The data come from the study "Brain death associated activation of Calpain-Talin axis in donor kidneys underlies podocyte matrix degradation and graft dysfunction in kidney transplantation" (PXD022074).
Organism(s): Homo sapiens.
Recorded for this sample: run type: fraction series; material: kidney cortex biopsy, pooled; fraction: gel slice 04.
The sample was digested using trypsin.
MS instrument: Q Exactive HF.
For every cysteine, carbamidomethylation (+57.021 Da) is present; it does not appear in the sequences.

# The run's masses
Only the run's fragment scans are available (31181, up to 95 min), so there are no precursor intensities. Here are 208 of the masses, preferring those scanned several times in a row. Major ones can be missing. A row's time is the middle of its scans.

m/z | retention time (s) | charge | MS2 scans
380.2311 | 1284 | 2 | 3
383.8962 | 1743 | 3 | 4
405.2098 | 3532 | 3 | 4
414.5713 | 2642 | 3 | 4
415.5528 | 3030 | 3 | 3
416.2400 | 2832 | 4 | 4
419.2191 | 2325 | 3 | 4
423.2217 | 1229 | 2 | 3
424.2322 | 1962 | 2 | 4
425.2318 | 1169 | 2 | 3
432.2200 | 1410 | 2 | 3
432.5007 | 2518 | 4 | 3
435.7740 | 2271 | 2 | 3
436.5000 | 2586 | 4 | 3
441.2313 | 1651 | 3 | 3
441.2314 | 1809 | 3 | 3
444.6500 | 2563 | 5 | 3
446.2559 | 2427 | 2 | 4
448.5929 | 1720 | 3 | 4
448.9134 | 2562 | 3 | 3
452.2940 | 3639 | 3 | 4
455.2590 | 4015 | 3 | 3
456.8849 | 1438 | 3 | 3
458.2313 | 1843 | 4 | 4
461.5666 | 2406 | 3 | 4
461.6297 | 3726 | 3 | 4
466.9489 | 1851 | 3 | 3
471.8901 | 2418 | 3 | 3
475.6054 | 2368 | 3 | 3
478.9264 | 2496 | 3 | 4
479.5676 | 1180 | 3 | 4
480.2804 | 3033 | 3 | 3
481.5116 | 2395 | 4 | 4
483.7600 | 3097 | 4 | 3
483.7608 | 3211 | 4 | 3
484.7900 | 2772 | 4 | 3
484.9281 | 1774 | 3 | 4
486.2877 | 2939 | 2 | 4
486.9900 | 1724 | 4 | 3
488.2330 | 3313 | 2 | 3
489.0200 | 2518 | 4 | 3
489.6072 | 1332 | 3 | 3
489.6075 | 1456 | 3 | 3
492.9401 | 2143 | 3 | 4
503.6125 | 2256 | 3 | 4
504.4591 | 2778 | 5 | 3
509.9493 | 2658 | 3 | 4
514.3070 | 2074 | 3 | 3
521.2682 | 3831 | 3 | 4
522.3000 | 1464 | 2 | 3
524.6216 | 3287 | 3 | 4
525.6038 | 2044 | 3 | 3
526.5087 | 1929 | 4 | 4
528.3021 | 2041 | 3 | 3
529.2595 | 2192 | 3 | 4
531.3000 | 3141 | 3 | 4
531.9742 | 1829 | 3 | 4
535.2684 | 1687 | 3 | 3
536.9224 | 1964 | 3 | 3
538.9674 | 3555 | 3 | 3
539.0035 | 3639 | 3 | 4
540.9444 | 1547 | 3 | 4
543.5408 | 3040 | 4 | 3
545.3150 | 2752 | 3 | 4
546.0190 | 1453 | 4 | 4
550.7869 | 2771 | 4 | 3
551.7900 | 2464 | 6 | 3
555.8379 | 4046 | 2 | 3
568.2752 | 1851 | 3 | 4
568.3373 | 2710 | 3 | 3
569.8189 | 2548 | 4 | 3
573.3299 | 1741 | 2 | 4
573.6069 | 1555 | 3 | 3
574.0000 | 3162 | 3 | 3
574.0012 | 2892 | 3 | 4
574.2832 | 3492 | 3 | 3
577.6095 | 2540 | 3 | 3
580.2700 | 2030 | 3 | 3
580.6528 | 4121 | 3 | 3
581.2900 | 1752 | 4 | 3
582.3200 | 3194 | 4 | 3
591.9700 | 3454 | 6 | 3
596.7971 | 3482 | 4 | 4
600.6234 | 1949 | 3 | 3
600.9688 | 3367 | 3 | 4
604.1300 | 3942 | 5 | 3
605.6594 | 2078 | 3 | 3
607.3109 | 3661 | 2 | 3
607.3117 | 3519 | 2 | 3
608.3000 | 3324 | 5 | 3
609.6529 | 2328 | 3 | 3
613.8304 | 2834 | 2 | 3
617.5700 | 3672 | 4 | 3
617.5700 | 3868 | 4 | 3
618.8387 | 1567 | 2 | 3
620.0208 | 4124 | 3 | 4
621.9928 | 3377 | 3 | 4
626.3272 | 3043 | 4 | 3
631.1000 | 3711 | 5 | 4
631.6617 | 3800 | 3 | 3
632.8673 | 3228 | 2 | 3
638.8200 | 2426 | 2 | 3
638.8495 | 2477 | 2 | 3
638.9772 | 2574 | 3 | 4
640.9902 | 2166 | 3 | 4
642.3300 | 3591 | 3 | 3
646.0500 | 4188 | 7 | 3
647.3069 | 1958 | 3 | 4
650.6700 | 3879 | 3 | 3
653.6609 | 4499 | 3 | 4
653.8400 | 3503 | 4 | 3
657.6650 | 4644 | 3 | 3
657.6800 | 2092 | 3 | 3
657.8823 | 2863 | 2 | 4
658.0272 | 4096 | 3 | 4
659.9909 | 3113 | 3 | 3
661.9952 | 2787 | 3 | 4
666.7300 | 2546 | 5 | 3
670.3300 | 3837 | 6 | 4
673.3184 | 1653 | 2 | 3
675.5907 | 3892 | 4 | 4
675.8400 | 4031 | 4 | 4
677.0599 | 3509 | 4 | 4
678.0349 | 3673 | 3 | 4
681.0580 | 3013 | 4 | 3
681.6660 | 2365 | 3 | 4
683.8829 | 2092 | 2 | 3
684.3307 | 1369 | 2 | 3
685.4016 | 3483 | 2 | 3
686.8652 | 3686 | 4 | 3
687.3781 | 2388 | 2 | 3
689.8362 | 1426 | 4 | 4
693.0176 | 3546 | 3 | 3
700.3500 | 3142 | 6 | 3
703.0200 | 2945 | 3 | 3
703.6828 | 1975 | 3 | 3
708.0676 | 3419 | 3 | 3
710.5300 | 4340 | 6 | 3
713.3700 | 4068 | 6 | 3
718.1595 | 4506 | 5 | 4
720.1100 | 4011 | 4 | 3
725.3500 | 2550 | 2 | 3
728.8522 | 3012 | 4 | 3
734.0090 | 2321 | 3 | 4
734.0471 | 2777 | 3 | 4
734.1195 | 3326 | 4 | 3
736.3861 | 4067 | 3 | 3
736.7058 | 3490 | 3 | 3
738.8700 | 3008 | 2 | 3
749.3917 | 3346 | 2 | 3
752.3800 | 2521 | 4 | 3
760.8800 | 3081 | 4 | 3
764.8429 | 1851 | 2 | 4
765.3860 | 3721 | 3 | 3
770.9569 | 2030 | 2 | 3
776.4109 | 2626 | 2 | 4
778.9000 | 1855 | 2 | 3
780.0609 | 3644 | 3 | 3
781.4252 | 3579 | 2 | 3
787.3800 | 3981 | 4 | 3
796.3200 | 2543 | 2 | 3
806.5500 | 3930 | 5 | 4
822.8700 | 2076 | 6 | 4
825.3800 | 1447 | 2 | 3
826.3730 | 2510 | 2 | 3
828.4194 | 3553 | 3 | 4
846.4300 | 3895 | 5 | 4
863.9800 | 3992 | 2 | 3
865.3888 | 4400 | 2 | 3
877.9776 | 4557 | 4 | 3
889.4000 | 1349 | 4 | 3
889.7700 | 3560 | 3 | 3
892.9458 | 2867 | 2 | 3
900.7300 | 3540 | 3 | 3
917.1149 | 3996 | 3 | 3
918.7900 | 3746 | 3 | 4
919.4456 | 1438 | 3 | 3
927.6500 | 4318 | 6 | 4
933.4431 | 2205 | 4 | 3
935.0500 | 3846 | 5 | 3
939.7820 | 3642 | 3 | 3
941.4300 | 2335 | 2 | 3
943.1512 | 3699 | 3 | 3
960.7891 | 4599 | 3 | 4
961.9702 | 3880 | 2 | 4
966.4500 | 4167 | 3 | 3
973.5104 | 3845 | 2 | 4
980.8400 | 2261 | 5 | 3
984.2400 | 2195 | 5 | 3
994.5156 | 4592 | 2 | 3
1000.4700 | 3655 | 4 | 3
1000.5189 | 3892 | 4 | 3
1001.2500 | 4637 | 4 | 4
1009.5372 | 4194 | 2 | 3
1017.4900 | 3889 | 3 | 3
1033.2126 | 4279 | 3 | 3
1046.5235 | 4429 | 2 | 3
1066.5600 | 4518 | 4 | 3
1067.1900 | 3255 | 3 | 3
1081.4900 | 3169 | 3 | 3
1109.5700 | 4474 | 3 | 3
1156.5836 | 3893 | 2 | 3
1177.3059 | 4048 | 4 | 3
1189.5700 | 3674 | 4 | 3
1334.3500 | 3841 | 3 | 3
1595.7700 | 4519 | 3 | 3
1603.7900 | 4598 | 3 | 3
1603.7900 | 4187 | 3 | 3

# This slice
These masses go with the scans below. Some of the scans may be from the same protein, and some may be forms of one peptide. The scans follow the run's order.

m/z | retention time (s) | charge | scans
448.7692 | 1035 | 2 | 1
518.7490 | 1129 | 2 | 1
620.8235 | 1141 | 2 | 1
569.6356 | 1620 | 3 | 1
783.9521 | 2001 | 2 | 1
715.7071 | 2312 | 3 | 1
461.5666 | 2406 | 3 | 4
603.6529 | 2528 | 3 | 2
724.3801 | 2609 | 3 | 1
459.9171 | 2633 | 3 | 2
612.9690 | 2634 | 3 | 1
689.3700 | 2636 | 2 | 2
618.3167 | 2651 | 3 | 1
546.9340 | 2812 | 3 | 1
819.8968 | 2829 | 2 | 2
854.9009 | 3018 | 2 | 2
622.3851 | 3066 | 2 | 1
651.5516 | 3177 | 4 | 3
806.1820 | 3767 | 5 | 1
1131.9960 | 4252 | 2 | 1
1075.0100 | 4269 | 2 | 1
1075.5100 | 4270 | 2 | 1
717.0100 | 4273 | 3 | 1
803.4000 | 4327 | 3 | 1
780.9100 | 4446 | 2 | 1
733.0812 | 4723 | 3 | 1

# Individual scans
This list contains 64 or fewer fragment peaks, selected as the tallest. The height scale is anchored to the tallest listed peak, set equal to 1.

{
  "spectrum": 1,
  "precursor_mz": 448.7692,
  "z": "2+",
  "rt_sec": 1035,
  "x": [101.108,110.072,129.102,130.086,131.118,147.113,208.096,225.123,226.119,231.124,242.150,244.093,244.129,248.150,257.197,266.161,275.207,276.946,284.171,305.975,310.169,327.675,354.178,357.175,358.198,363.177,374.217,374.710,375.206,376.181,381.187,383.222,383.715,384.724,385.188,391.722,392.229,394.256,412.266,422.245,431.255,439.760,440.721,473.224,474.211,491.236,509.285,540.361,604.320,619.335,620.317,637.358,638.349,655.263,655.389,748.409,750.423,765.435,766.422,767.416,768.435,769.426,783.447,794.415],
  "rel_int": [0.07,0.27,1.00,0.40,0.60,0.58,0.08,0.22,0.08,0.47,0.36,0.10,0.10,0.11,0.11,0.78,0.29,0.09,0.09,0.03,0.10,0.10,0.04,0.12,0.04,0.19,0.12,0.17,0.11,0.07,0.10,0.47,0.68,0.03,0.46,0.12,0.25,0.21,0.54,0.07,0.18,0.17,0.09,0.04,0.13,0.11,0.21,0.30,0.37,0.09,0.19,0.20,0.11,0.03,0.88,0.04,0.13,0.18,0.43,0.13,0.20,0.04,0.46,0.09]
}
Assignment: IQDKHKK (prob. 0.99)
Peak annotations: 147.11 [y1], 275.21 [y2], 412.27 [y3], 540.36 [y4], 655.39 [y5], 783.45 [y6], 392.23 [y6(2+)], 242.15 [b2], 357.18 [b3], 750.42 [b6], 129.10 [y1-18], 130.09 [y1-17], 257.20 [y2-18], 394.26 [y3-18], 765.44 [y6-18], 766.42 [y6-17], 383.22 [y6-18(2+)], 383.72 [y6-17(2+)], 225.12 [b2-17], 604.32 [b5-18], 439.76 [precursor-18(2+)], 244.09 [int(QD)], 244.13 [int(DK)], 266.16 [int(KH)], 381.19 [int(DKH)], 509.29 [int(DKHK)], 101.11 [imm(K)], 110.07 [imm(H)]

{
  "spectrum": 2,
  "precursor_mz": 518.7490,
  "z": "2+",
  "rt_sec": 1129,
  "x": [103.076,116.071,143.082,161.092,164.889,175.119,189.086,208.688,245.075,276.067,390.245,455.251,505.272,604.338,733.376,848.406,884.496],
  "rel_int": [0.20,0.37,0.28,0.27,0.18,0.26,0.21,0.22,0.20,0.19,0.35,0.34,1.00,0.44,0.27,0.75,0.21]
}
Assignment: STDEVDSKR (prob. 0.99)
Peak annotations: 175.12 [y1], 390.25 [y3], 505.27 [y4], 604.34 [y5], 733.38 [y6], 848.41 [y7], 189.09 [b2], 161.09 [a2], 245.08 [int(DE)]

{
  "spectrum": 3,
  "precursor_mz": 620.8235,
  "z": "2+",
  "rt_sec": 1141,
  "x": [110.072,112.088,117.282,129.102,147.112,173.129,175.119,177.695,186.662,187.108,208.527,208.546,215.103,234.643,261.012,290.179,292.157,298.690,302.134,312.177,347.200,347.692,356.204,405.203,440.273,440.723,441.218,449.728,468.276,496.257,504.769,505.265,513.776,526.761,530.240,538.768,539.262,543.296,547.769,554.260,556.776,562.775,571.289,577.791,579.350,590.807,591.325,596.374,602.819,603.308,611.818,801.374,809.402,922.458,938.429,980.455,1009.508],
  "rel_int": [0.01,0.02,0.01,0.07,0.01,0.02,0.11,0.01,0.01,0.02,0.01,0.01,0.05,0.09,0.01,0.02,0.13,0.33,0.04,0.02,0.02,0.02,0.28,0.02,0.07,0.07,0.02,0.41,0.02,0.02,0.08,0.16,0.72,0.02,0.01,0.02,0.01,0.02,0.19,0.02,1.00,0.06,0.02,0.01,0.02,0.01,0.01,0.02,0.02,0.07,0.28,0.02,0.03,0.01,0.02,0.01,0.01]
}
Assignment: VDSIDDRHRK (prob. 0.99)
Peak annotations: 147.11 [y1], 440.27 [y3], 596.37 [y4], 356.20 [y5(2+)], 513.78 [y8(2+)], 571.29 [y9(2+)], 215.10 [b2], 302.13 [b3], 530.24 [b5], 801.37 [b7], 938.43 [b8], 547.77 [b9(2+)], 129.10 [y1-18], 579.35 [y4-17], 347.20 [y5-18(2+)], 347.69 [y5-17(2+)], 809.40 [y6-17], 405.20 [y6-17(2+)], 1009.51 [y8-17], 504.77 [y8-18(2+)], 505.27 [y8-17(2+)], 562.78 [y9-17(2+)], 538.77 [b9-18(2+)], 539.26 [b9-17(2+)], 187.11 [a2], 611.82 [precursor-18(2+)], 110.07 [imm(H)], 112.09 [imm(R-17)]

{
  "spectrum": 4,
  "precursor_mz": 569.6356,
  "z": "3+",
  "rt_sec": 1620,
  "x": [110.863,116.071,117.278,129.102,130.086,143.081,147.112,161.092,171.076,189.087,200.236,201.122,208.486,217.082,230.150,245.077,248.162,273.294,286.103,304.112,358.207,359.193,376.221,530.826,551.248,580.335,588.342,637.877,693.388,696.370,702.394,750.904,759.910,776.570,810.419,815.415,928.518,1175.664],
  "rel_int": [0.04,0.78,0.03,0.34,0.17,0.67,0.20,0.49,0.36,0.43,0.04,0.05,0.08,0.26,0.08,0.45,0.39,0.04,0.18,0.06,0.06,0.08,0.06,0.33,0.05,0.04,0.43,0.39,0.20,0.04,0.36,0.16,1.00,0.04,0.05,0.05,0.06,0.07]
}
Assignment: STDEVDSKRLTVQTK (prob. 0.99)
Peak annotations: 147.11 [y1], 248.16 [y2], 376.22 [y3], 530.83 [y9(2+)], 1175.66 [y10], 588.34 [y10(2+)], 637.88 [y11(2+)], 702.39 [y12(2+)], 759.91 [y13(2+)], 810.42 [y14(2+)], 189.09 [b2], 304.11 [b3], 129.10 [y1-18], 130.09 [y1-17], 230.15 [y2-18], 116.07 [y2-17(2+)], 358.21 [y3-18], 359.19 [y3-17], 693.39 [y12-18(2+)], 750.90 [y13-18(2+)], 171.08 [b2-18], 286.10 [b3-18], 161.09 [a2], 201.12 [int(TV)], 217.08 [int(TD)], 245.08 [int(DE)]

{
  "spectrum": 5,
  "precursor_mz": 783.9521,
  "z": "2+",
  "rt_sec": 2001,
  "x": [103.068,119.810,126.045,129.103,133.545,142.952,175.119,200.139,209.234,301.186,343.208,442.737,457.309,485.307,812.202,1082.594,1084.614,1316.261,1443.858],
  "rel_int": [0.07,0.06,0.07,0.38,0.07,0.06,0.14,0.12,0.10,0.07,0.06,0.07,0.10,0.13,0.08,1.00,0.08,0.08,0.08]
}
Assignment: AKTALPAQSAATLPAR (prob. 0.90)
Peak annotations: 175.12 [y1], 343.21 [y3], 1082.59 [y11], 200.14 [b2], 301.19 [b3], 485.31 [b5]

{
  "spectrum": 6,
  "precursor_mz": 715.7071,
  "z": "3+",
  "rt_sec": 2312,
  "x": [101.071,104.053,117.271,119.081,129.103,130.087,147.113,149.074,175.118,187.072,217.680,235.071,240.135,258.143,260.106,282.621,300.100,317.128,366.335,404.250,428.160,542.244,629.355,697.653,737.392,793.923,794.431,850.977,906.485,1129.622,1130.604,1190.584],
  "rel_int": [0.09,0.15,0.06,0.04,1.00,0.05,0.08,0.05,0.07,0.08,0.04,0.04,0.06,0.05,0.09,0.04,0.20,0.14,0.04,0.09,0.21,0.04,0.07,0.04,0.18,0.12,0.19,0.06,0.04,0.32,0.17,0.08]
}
Assignment: EGMQLISEKPETEAVVKEK (prob. 0.90)
Peak annotations: 147.11 [y1], 404.25 [y3], 1129.62 [y10], 629.36 [y11(2+)], 737.39 [y13(2+)], 187.07 [b2], 129.10 [y1-18], 130.09 [y1-17], 258.14 [y2-18], 300.10 [b3-18], 428.16 [b4-18], 260.11 [int(MQ)], 317.13 [int(GMQ)], 101.07 [imm(Q)], 104.05 [imm(M)]

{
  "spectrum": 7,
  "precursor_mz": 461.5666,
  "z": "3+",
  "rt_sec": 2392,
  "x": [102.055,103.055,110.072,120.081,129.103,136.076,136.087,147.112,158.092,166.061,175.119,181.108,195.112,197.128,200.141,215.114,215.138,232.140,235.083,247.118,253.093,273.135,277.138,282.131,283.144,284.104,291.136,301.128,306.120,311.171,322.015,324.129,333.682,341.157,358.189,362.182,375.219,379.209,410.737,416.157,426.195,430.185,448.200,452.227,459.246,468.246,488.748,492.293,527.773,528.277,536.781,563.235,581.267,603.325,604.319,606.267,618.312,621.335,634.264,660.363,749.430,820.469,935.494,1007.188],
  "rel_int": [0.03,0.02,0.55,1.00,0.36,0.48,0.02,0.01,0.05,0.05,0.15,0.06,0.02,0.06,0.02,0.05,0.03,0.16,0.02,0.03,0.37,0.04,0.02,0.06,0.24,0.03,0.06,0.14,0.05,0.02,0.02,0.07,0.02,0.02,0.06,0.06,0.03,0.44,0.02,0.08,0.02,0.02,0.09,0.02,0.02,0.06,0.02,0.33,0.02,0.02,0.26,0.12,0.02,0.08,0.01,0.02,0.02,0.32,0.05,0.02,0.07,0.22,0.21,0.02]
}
Assignment: FYHDAKEIFGR (prob. 0.99)
Peak annotations: 175.12 [y1], 232.14 [y2], 379.21 [y3], 492.29 [y4], 621.34 [y5], 311.17 [y5(2+)], 749.43 [y6], 375.22 [y6(2+)], 820.47 [y7], 410.74 [y7(2+)], 935.49 [y8], 468.25 [y8(2+)], 536.78 [y9(2+)], 358.19 [y9(3+)], 618.31 [y10(2+)], 448.20 [b3], 634.26 [b5], 158.09 [y1-17], 215.11 [y2-17], 362.18 [y3-17], 603.33 [y5-18], 459.25 [y8-18(2+)], 527.77 [y9-18(2+)], 430.19 [b3-18], 283.14 [a2], 606.27 [a5], 200.14 [int(AK)], 253.09 [int(HD)], 273.14 [int(YH-28)], 301.13 [int(YH)], 324.13 [int(HDA)], 416.16 [int(YHD)], 452.23 [int(HDAK)], 102.06 [imm(E)], 110.07 [imm(H)], 120.08 [imm(F)], 136.08 [imm(Y)], 528.28 [y9-18(2+) isotope]

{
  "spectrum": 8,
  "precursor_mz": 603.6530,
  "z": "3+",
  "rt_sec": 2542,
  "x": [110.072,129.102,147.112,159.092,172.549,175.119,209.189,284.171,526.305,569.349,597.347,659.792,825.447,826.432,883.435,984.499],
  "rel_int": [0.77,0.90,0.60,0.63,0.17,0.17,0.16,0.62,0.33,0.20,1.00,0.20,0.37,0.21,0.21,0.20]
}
Assignment: QRLQALDTGWNELHK (prob. 0.99)
Peak annotations: 147.11 [y1], 284.17 [y2], 826.43 [y6], 883.44 [y7], 984.50 [y8], 526.31 [b4], 597.35 [b5], 825.45 [b7], 129.10 [y1-18], 569.35 [a5], 110.07 [imm(H)], 159.09 [imm(W)]

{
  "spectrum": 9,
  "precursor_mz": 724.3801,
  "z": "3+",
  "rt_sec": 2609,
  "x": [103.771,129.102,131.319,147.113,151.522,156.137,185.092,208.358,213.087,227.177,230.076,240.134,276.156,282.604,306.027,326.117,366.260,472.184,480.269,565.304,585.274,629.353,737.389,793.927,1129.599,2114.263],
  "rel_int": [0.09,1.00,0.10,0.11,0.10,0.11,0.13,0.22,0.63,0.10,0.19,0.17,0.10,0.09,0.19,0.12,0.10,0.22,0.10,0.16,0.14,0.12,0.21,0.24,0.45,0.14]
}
Assignment: [+26.0157]-EGMQLISEKPETEAVVKEK (prob. 0.40); alternatively another sequence or form (prob. 0.60)
Peak annotations: 147.11 [y1], 276.16 [y2], 1129.60 [y10], 565.30 [y10(2+)], 629.35 [y11(2+)], 737.39 [y13(2+)], 793.93 [y14(2+)], 213.09 [b2], 472.18 [b4], 585.27 [b5], 129.10 [y1-18], 326.12 [b3-18], 185.09 [a2], 227.18 [int(LI)]

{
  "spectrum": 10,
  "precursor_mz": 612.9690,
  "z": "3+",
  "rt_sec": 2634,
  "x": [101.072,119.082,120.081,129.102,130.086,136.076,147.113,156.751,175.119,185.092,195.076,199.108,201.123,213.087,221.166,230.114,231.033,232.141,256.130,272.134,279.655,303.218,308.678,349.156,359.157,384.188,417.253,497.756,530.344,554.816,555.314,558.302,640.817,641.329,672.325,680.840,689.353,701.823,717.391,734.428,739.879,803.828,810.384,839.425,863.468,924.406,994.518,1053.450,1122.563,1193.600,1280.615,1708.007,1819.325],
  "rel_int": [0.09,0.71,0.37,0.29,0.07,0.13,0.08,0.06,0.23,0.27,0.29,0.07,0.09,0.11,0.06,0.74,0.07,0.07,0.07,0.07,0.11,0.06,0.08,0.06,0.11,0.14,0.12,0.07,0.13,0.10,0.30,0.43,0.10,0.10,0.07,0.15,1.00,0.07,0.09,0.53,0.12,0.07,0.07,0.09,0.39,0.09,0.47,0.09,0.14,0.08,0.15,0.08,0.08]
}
Assignment: TQETPSAQMEGFLNRK (prob. 0.99)
Peak annotations: 147.11 [y1], 303.22 [y2], 417.25 [y3], 530.34 [y4], 734.43 [y6], 863.47 [y7], 994.52 [y8], 497.76 [y8(2+)], 1122.56 [y9], 1193.60 [y10], 640.82 [y11(2+)], 689.35 [y12(2+)], 739.88 [y13(2+)], 230.11 [b2], 359.16 [b3], 129.10 [y1-18], 130.09 [y1-17], 717.39 [y6-17], 680.84 [y12-17(2+)], 213.09 [b2-17], 185.09 [int(PS)], 199.11 [int(TP)], 256.13 [int(PSA)], 384.19 [int(PSAQ)], 101.07 [imm(Q)], 120.08 [imm(F)]

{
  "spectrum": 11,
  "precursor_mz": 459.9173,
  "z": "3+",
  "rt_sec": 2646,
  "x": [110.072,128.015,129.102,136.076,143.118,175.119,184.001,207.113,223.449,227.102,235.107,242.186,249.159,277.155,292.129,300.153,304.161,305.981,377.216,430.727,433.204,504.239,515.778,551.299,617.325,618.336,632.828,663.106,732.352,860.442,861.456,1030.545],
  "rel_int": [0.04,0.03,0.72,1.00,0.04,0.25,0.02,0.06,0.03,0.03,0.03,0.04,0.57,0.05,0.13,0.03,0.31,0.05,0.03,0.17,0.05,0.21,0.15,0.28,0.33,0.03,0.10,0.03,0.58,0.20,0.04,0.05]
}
Assignment: LYAGLKDLAEER (prob. 0.99)
Peak annotations: 175.12 [y1], 304.16 [y2], 433.20 [y3], 504.24 [y4], 617.33 [y5], 732.35 [y6], 860.44 [y7], 430.73 [y7(2+)], 1030.55 [y9], 515.78 [y9(2+)], 551.30 [y10(2+)], 632.83 [y11(2+)], 277.16 [b2], 249.16 [a2], 207.11 [int(YA-28)], 235.11 [int(YA)], 242.19 [int(LK)], 292.13 [int(YAG)], 300.15 [int(DLA)], 136.08 [imm(Y)]

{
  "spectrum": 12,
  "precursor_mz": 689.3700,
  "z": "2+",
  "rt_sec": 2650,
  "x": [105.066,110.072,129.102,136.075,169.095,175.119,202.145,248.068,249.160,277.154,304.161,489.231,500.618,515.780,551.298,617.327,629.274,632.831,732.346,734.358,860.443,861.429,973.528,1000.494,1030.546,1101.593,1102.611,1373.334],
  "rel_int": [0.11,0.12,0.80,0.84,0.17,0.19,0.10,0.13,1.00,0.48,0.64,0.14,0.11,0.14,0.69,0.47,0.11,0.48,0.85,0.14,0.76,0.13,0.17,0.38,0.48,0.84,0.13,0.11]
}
Same neutral mass as scan 11, at another charge and at about the same time. Shared peaks include scan 11's y2, y5, y6, y7, y9, y9(2+), y10(2+) and y11(2+).
Assignment: LYAGLKDLAEER (prob. 0.99)
Peak annotations: 175.12 [y1], 304.16 [y2], 617.33 [y5], 732.35 [y6], 860.44 [y7], 973.53 [y8], 1030.55 [y9], 515.78 [y9(2+)], 1101.59 [y10], 551.30 [y10(2+)], 632.83 [y11(2+)], 277.15 [b2], 249.16 [a2], 136.08 [imm(Y)]

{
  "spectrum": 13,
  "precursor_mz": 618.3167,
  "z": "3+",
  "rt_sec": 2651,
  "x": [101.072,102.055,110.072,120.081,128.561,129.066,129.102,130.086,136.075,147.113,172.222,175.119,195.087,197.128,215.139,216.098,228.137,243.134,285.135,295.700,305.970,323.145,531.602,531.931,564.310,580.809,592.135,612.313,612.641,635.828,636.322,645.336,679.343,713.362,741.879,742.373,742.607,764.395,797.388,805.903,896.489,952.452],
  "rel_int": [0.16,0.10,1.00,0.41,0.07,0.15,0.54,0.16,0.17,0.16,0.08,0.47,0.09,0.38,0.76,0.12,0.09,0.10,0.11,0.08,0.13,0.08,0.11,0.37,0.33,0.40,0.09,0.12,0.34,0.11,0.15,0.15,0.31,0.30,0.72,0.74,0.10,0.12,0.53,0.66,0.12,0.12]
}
Assignment: EIQGHQPRIDDIFER (prob. 0.99)
Peak annotations: 175.12 [y1], 564.31 [y4], 679.34 [y5], 580.81 [y9(2+)], 713.36 [y11(2+)], 741.88 [y12(2+)], 805.90 [y13(2+)], 243.13 [b2], 635.83 [y10-18(2+)], 797.39 [y13-17(2+)], 636.32 [b11-18(2+)], 102.06 [a1], 215.14 [a2], 612.31 [precursor-18(3+)], 612.64 [precursor-17(3+)], 195.09 [int(GH)], 323.15 [int(QGH)], 101.07 [imm(Q)], 110.07 [imm(H)], 120.08 [imm(F)]

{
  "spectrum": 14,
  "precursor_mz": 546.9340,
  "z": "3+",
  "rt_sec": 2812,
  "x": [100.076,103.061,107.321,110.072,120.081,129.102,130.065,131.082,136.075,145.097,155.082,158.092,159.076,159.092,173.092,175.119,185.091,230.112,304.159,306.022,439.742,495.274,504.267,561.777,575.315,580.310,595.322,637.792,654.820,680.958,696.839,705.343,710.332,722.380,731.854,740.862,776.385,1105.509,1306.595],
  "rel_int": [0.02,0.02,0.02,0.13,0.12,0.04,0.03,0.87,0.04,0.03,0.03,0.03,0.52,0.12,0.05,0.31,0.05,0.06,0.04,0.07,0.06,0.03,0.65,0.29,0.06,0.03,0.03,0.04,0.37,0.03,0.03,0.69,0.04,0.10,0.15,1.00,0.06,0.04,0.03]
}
Assignment: SAATWDERFSALER (prob. 0.99)
Peak annotations: 175.12 [y1], 304.16 [y2], 575.32 [y5], 722.38 [y6], 439.74 [y7(2+)], 504.27 [y8(2+)], 561.78 [y9(2+)], 654.82 [y10(2+)], 705.34 [y11(2+)], 740.86 [y12(2+)], 776.39 [y13(2+)], 159.08 [b2], 230.11 [b3], 158.09 [y1-17], 1105.51 [y9-17], 696.84 [y11-17(2+)], 731.85 [y12-18(2+)], 131.08 [a2], 145.10 [int(AT-28)], 155.08 [int(AT-18)], 173.09 [int(AT)], 120.08 [imm(F)], 159.09 [imm(W)]

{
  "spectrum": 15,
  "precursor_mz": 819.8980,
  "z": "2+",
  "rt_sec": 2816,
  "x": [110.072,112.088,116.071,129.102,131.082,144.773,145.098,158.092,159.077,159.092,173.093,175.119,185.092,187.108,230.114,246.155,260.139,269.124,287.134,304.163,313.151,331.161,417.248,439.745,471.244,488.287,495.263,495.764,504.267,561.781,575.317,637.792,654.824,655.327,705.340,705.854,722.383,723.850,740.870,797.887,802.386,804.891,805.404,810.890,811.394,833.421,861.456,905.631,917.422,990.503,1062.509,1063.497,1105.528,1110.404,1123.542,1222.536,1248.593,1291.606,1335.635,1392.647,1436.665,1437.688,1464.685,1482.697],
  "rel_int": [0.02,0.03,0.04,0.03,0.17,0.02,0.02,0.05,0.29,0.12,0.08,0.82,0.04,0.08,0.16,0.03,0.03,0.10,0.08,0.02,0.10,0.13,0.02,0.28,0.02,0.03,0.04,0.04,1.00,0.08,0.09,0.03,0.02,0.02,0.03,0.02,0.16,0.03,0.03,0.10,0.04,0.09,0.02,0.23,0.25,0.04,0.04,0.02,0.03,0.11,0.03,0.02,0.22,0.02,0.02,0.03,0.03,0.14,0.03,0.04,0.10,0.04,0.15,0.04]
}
Same neutral mass as scan 14, in a different charge state and at about the same time. The peaks in common include that scan's y5, y6, y7(2+), y8(2+), y9(2+), y10(2+), y11(2+) and y12(2+).
Assignment: SAATWDERFSALER (prob. 0.99)
Peak annotations: 175.12 [y1], 304.16 [y2], 417.25 [y3], 488.29 [y4], 575.32 [y5], 722.38 [y6], 439.75 [y7(2+)], 504.27 [y8(2+)], 561.78 [y9(2+)], 654.82 [y10(2+)], 705.34 [y11(2+)], 740.87 [y12(2+)], 159.08 [b2], 230.11 [b3], 331.16 [b4], 917.42 [b8], 1222.54 [b11], 1335.64 [b12], 1464.69 [b13], 158.09 [y1-17], 287.13 [y2-17], 861.46 [y7-17], 990.50 [y8-17], 495.26 [y8-18(2+)], 495.76 [y8-17(2+)], 1105.53 [y9-17], 1291.61 [y10-17], 1392.65 [y11-17], 313.15 [b4-18], 723.85 [b13-18(2+)], 131.08 [a2], 810.89 [precursor-18(2+)], 811.39 [precursor-17(2+)], 145.10 [int(AT-28)], 173.09 [int(AT)], 112.09 [imm(R-17)], 159.09 [imm(W)], 655.33 [y10(2+) isotope]

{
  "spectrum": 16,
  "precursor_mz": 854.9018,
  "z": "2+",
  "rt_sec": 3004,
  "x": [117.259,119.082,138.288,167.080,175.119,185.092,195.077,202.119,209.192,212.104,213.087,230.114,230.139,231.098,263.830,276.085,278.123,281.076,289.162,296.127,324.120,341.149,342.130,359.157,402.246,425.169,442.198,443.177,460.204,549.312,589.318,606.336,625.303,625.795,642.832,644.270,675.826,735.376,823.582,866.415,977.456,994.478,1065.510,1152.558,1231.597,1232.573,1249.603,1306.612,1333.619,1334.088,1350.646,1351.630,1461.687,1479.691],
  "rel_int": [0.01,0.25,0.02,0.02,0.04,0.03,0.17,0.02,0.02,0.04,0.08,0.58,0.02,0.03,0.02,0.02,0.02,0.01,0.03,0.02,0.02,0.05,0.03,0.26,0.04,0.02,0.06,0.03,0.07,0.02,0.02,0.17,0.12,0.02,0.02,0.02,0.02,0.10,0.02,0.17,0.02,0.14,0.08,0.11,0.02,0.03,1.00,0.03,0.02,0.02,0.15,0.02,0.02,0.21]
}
Compared with scan 10, this peptide measures about 128.10 Da lighter. Shared peaks include that scan's b2 and b3. Moved by the same mass: scan 10's y2 to 175.12 (y1 here), y3 to 289.16 (y2 here), y4 to 402.25 (y3 here), y6 to 606.34 (y5 here), y7 to 735.38 (y6 here).
Assignment: TQETPSAQMEGFLNR (prob. 0.99)
Peak annotations: 175.12 [y1], 289.16 [y2], 402.25 [y3], 549.31 [y4], 606.34 [y5], 735.38 [y6], 866.42 [y7], 994.48 [y8], 1065.51 [y9], 1249.60 [y11], 625.30 [y11(2+)], 1350.65 [y12], 675.83 [y12(2+)], 1479.69 [y13], 230.11 [b2], 359.16 [b3], 460.20 [b4], 977.46 [y8-17], 1231.60 [y11-18], 1232.57 [y11-17], 1333.62 [y12-17], 1461.69 [y13-18], 212.10 [b2-18], 213.09 [b2-17], 341.15 [b3-18], 342.13 [b3-17], 442.20 [b4-18], 443.18 [b4-17], 202.12 [a2], 167.08 [int(PS-18)], 185.09 [int(PS)], 231.10 [int(ET)], 644.27 [int(PSAQME)]

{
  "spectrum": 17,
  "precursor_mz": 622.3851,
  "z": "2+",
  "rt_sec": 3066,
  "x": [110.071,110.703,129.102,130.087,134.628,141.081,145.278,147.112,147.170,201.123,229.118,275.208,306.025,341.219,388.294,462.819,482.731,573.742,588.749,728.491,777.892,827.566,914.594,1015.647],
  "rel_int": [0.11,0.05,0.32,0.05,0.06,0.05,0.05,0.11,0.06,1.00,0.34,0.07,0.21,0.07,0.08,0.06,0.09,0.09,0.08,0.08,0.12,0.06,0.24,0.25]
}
Assignment: DLTSVNILLKK (prob. 0.99)
Peak annotations: 147.11 [y1], 275.21 [y2], 388.29 [y3], 728.49 [y6], 827.57 [y7], 914.59 [y8], 1015.65 [y9], 229.12 [b2], 129.10 [y1-18], 130.09 [y1-17], 201.12 [a2], 341.22 [int(NIL)]

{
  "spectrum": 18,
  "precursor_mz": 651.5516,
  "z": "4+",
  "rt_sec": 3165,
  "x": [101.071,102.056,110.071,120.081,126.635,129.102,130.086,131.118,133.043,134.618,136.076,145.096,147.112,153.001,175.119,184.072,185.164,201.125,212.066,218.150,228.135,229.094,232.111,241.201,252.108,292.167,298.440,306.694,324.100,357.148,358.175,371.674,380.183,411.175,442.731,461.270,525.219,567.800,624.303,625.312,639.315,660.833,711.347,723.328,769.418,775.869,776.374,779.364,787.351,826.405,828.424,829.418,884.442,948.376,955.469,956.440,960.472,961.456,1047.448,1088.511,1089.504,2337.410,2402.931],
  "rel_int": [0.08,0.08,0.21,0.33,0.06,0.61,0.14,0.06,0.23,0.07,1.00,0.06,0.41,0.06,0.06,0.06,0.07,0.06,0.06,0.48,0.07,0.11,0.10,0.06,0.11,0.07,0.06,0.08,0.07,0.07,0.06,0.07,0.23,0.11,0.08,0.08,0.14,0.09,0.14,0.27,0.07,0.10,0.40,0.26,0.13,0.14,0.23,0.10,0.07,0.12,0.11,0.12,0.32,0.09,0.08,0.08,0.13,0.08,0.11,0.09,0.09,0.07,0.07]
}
Assignment: SWHNVYCVINNQEMGFYKDAK (prob. 0.90)
Peak annotations: 147.11 [y1], 218.15 [y2], 461.27 [y4], 828.42 [y7], 1088.51 [y9], 779.36 [y13(2+)], 411.18 [b3], 525.22 [b4], 787.35 [b6], 129.10 [y1-18], 130.09 [y1-17], 201.13 [y2-17], 357.15 [int(NNQ)], 101.07 [imm(Q)], 102.06 [imm(E)], 110.07 [imm(H)], 120.08 [imm(F)], 133.04 [imm(C(cam))], 136.08 [imm(Y)]

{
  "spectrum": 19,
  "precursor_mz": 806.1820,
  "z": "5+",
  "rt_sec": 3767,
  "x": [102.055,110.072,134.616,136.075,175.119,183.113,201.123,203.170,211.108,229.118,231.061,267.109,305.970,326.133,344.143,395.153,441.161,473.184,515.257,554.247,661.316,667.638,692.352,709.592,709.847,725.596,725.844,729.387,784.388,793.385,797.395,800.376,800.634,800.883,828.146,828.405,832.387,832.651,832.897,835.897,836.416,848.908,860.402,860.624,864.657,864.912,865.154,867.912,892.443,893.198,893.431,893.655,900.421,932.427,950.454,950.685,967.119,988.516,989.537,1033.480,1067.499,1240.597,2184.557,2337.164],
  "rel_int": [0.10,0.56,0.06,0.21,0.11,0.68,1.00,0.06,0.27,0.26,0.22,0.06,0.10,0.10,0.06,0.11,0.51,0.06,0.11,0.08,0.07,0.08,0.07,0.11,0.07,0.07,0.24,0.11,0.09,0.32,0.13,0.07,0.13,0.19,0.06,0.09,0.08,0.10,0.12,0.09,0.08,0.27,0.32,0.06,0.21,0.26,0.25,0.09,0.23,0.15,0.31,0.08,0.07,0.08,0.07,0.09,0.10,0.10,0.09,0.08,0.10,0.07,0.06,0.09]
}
Assignment: EVDDLEQWIAEREVVAGSHELGQDYEHVTM[+15.9949]LQER (prob. 0.90)
Peak annotations: 175.12 [y1], 692.35 [y5], 793.39 [y6], 892.44 [y7], 515.26 [y8(2+)], 661.32 [y10(2+)], 867.91 [y14(2+)], 932.43 [y15(2+)], 667.64 [y16(3+)], 900.42 [y23(3+)], 967.12 [y25(3+)], 229.12 [b2], 344.14 [b3], 729.39 [y6-64], 211.11 [b2-18], 326.13 [b3-18], 441.16 [b4-18], 554.25 [b5-18], 102.06 [a1], 201.12 [a2], 231.06 [int(DD)], 267.11 [int(HE)], 473.18 [int(DDLE)], 110.07 [imm(H)], 136.08 [imm(Y)]

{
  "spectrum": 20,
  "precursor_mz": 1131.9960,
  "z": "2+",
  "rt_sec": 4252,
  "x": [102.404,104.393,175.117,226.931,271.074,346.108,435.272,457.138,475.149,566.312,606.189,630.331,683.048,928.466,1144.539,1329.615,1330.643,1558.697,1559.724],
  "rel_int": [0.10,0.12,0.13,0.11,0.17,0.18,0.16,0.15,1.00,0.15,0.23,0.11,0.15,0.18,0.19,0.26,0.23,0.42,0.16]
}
Assignment: [+26.0157]-DM[+15.9949]GEMVTQGQTDAQYMFLR (prob. 0.90)
Peak annotations: 175.12 [y1], 435.27 [y3], 566.31 [y4], 928.47 [y7], 1144.54 [y9], 1329.62 [y11], 346.11 [b3], 475.15 [b4], 606.19 [b5], 271.07 [b2-18], 457.14 [b4-18]

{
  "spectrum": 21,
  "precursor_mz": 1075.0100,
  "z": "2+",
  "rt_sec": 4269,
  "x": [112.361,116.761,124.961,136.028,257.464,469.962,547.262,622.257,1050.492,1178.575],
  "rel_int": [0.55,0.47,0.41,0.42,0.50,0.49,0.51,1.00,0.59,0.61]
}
Assignment: ENEVLEAWKSLLDACESR (prob. 0.60); alternatively another sequence or form (prob. 0.40)
Peak annotations: 622.26 [y5], 1050.49 [y9], 1178.58 [y10]

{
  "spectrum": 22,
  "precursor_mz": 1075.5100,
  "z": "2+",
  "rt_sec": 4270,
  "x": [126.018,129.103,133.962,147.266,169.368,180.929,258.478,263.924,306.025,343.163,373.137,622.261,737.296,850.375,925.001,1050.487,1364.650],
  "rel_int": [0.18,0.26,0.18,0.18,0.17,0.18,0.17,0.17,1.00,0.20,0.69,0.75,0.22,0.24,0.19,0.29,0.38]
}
Assignment: ENEVLEAWKSLLDACESR selected as M+1 (prob. 0.85); alternatively another sequence or form (prob. 0.15)
Peak annotations: 622.26 [y5], 737.30 [y6], 850.38 [y7], 1050.49 [y9], 1364.65 [y11], 373.14 [b3], 343.16 [int(NEV)]

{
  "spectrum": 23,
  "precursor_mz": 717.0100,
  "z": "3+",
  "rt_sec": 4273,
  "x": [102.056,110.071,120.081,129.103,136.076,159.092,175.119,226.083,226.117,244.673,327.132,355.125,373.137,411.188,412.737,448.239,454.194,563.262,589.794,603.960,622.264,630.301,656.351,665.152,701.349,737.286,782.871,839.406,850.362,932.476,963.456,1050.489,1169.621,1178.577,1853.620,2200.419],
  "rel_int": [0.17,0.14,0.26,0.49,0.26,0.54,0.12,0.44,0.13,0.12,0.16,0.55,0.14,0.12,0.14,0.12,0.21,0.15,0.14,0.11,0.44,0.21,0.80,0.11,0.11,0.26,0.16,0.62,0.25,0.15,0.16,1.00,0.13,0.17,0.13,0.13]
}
Assignment: ENEVLEAWKSLLDACESR (prob. 0.99)
Peak annotations: 175.12 [y1], 622.26 [y5], 737.29 [y6], 850.36 [y7], 963.46 [y8], 1050.49 [y9], 1178.58 [y10], 589.79 [y10(2+)], 782.87 [y13(2+)], 839.41 [y14(2+)], 373.14 [b3], 226.08 [b2-18], 355.13 [b3-18], 454.19 [b4-18], 102.06 [a1], 159.09 [imm(W)]

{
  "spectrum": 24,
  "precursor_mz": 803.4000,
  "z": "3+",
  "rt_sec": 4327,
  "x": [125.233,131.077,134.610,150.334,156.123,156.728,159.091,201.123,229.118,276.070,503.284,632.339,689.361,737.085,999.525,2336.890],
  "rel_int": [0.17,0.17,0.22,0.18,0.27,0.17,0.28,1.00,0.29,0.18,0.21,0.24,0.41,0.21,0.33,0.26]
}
Assignment: DLQKFLQDCQELSLWINEK selected as M+1 (prob. 0.35); alternatively DLQKFLQDCQ[+0.9840]ELSLWINEK (prob. 0.10); alternatively DLQKFLQ[+0.9840]DCQELSLWINEK (prob. 0.10); alternatively another sequence or form (prob. 0.45)
Peak annotations for the first candidate: 503.28 [y4], 689.36 [y5], 229.12 [b2], 632.34 [b5], 201.12 [a2], 159.09 [imm(W)]

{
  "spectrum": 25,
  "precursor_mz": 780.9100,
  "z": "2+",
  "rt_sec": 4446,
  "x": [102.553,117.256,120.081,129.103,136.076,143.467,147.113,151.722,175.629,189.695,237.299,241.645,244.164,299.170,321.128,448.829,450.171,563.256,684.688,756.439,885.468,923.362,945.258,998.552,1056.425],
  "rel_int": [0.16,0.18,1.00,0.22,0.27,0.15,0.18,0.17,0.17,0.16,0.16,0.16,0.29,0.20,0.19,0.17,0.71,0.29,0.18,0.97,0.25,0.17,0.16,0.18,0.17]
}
Assignment: [+26.0157]-FM[+15.9949]ELLEPLNERK (prob. 0.90)
Peak annotations: 147.11 [y1], 756.44 [y6], 321.13 [b2], 450.17 [b3], 563.26 [b4], 129.10 [y1-18], 120.08 [imm(F)]

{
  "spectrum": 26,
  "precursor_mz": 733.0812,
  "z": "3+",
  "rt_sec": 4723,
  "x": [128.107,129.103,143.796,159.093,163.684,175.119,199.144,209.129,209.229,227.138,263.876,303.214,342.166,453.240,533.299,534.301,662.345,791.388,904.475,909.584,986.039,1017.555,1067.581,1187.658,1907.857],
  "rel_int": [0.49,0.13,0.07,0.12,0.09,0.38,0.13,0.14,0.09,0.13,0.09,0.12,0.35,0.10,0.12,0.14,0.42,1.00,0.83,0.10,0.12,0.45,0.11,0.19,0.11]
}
Assignment: [+42.0106]-LADLKQLWGLLIEETEKR (prob. 0.85); alternatively another sequence or form (prob. 0.15)
Peak annotations: 175.12 [y1], 303.21 [y2], 533.30 [y4], 662.35 [y5], 791.39 [y6], 904.48 [y7], 1017.56 [y8], 1187.66 [y10], 986.04 [y16(2+)], 227.14 [b2], 342.17 [b3], 1067.58 [b9], 534.30 [b9(2+)], 209.13 [b2-18], 128.11 [a1], 199.14 [a2], 159.09 [imm(W)]

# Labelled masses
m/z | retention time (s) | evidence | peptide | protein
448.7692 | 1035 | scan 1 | IQDKHKK | SPTBN1
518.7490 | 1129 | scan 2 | STDEVDSKR | SPTBN1
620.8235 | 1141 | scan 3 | VDSIDDRHRK | SPTBN1
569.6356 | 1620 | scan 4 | STDEVDSKRLTVQTK | SPTBN1
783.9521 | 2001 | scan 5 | AKTALPAQSAATLPAR | SPTBN1
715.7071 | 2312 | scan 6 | EGMQLISEKPETEAVVKEK | SPTBN1
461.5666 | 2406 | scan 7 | FYHDAKEIFGR | SPTBN1
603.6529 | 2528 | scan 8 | QRLQALDTGWNELHK | SPTBN1
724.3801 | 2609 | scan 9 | [+26.0157]-EGMQLISEKPETEAVVKEK (only a guess) | SPTBN1, if the peptide is right
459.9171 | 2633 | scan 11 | LYAGLKDLAEER | SPTBN1
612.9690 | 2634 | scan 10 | TQETPSAQMEGFLNRK | SPTBN1
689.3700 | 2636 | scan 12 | LYAGLKDLAEER | SPTBN1
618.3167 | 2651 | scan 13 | EIQGHQPRIDDIFER | SPTBN1
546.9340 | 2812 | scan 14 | SAATWDERFSALER | SPTBN1
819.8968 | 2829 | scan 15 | SAATWDERFSALER | SPTBN1
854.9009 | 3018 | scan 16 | TQETPSAQMEGFLNR | SPTBN1
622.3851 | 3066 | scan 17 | DLTSVNILLKK | SPTBN1 (or a close relative)
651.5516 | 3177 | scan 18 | SWHNVYCVINNQEMGFYKDAK | SPTBN1
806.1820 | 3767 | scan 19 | EVDDLEQWIAEREVVAGSHELGQDYEHVTM[+15.9949]LQER | SPTBN1
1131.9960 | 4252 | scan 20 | [+26.0157]-DM[+15.9949]GEMVTQGQTDAQYMFLR | SPTBN1
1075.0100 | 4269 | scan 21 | ENEVLEAWKSLLDACESR (uncertain) | SPTBN1, if the peptide is right
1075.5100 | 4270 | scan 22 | ENEVLEAWKSLLDACESR selected as M+1 | SPTBN1
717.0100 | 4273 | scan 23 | ENEVLEAWKSLLDACESR | SPTBN1
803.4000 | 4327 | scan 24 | DLQKFLQDCQELSLWINEK selected as M+1 (only a guess) | SPTBN1, if the peptide is right
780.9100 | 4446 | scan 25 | [+26.0157]-FM[+15.9949]ELLEPLNERK | SPTBN1
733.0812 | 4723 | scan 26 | [+42.0106]-LADLKQLWGLLIEETEKR | SPTBN1

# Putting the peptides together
- Scans 1, 2, 3, 4, 5, 6, 7, 8, 10, 11, 12, 13, 14, 15, 16, 17, 18, 19, 20, 22, 23, 25 and 26: 20 peptides of Spectrin beta chain, non-erythrocytic 1 (SPTBN1, Q01082). These scans cover residues 1123-1156, 1250-1259, 1336-1354, 1411-1421, 1452-1478, 1533-1547, 1567-1584, 1679-1690, 1706-1739, 1810-1827, 1886-1903, 2065-2078, 2176-2207 and 2221-2241 of its 2364 residues. 1 of the peptides could also come from a close relative. Scans 9, 21 and 24 may belong here too.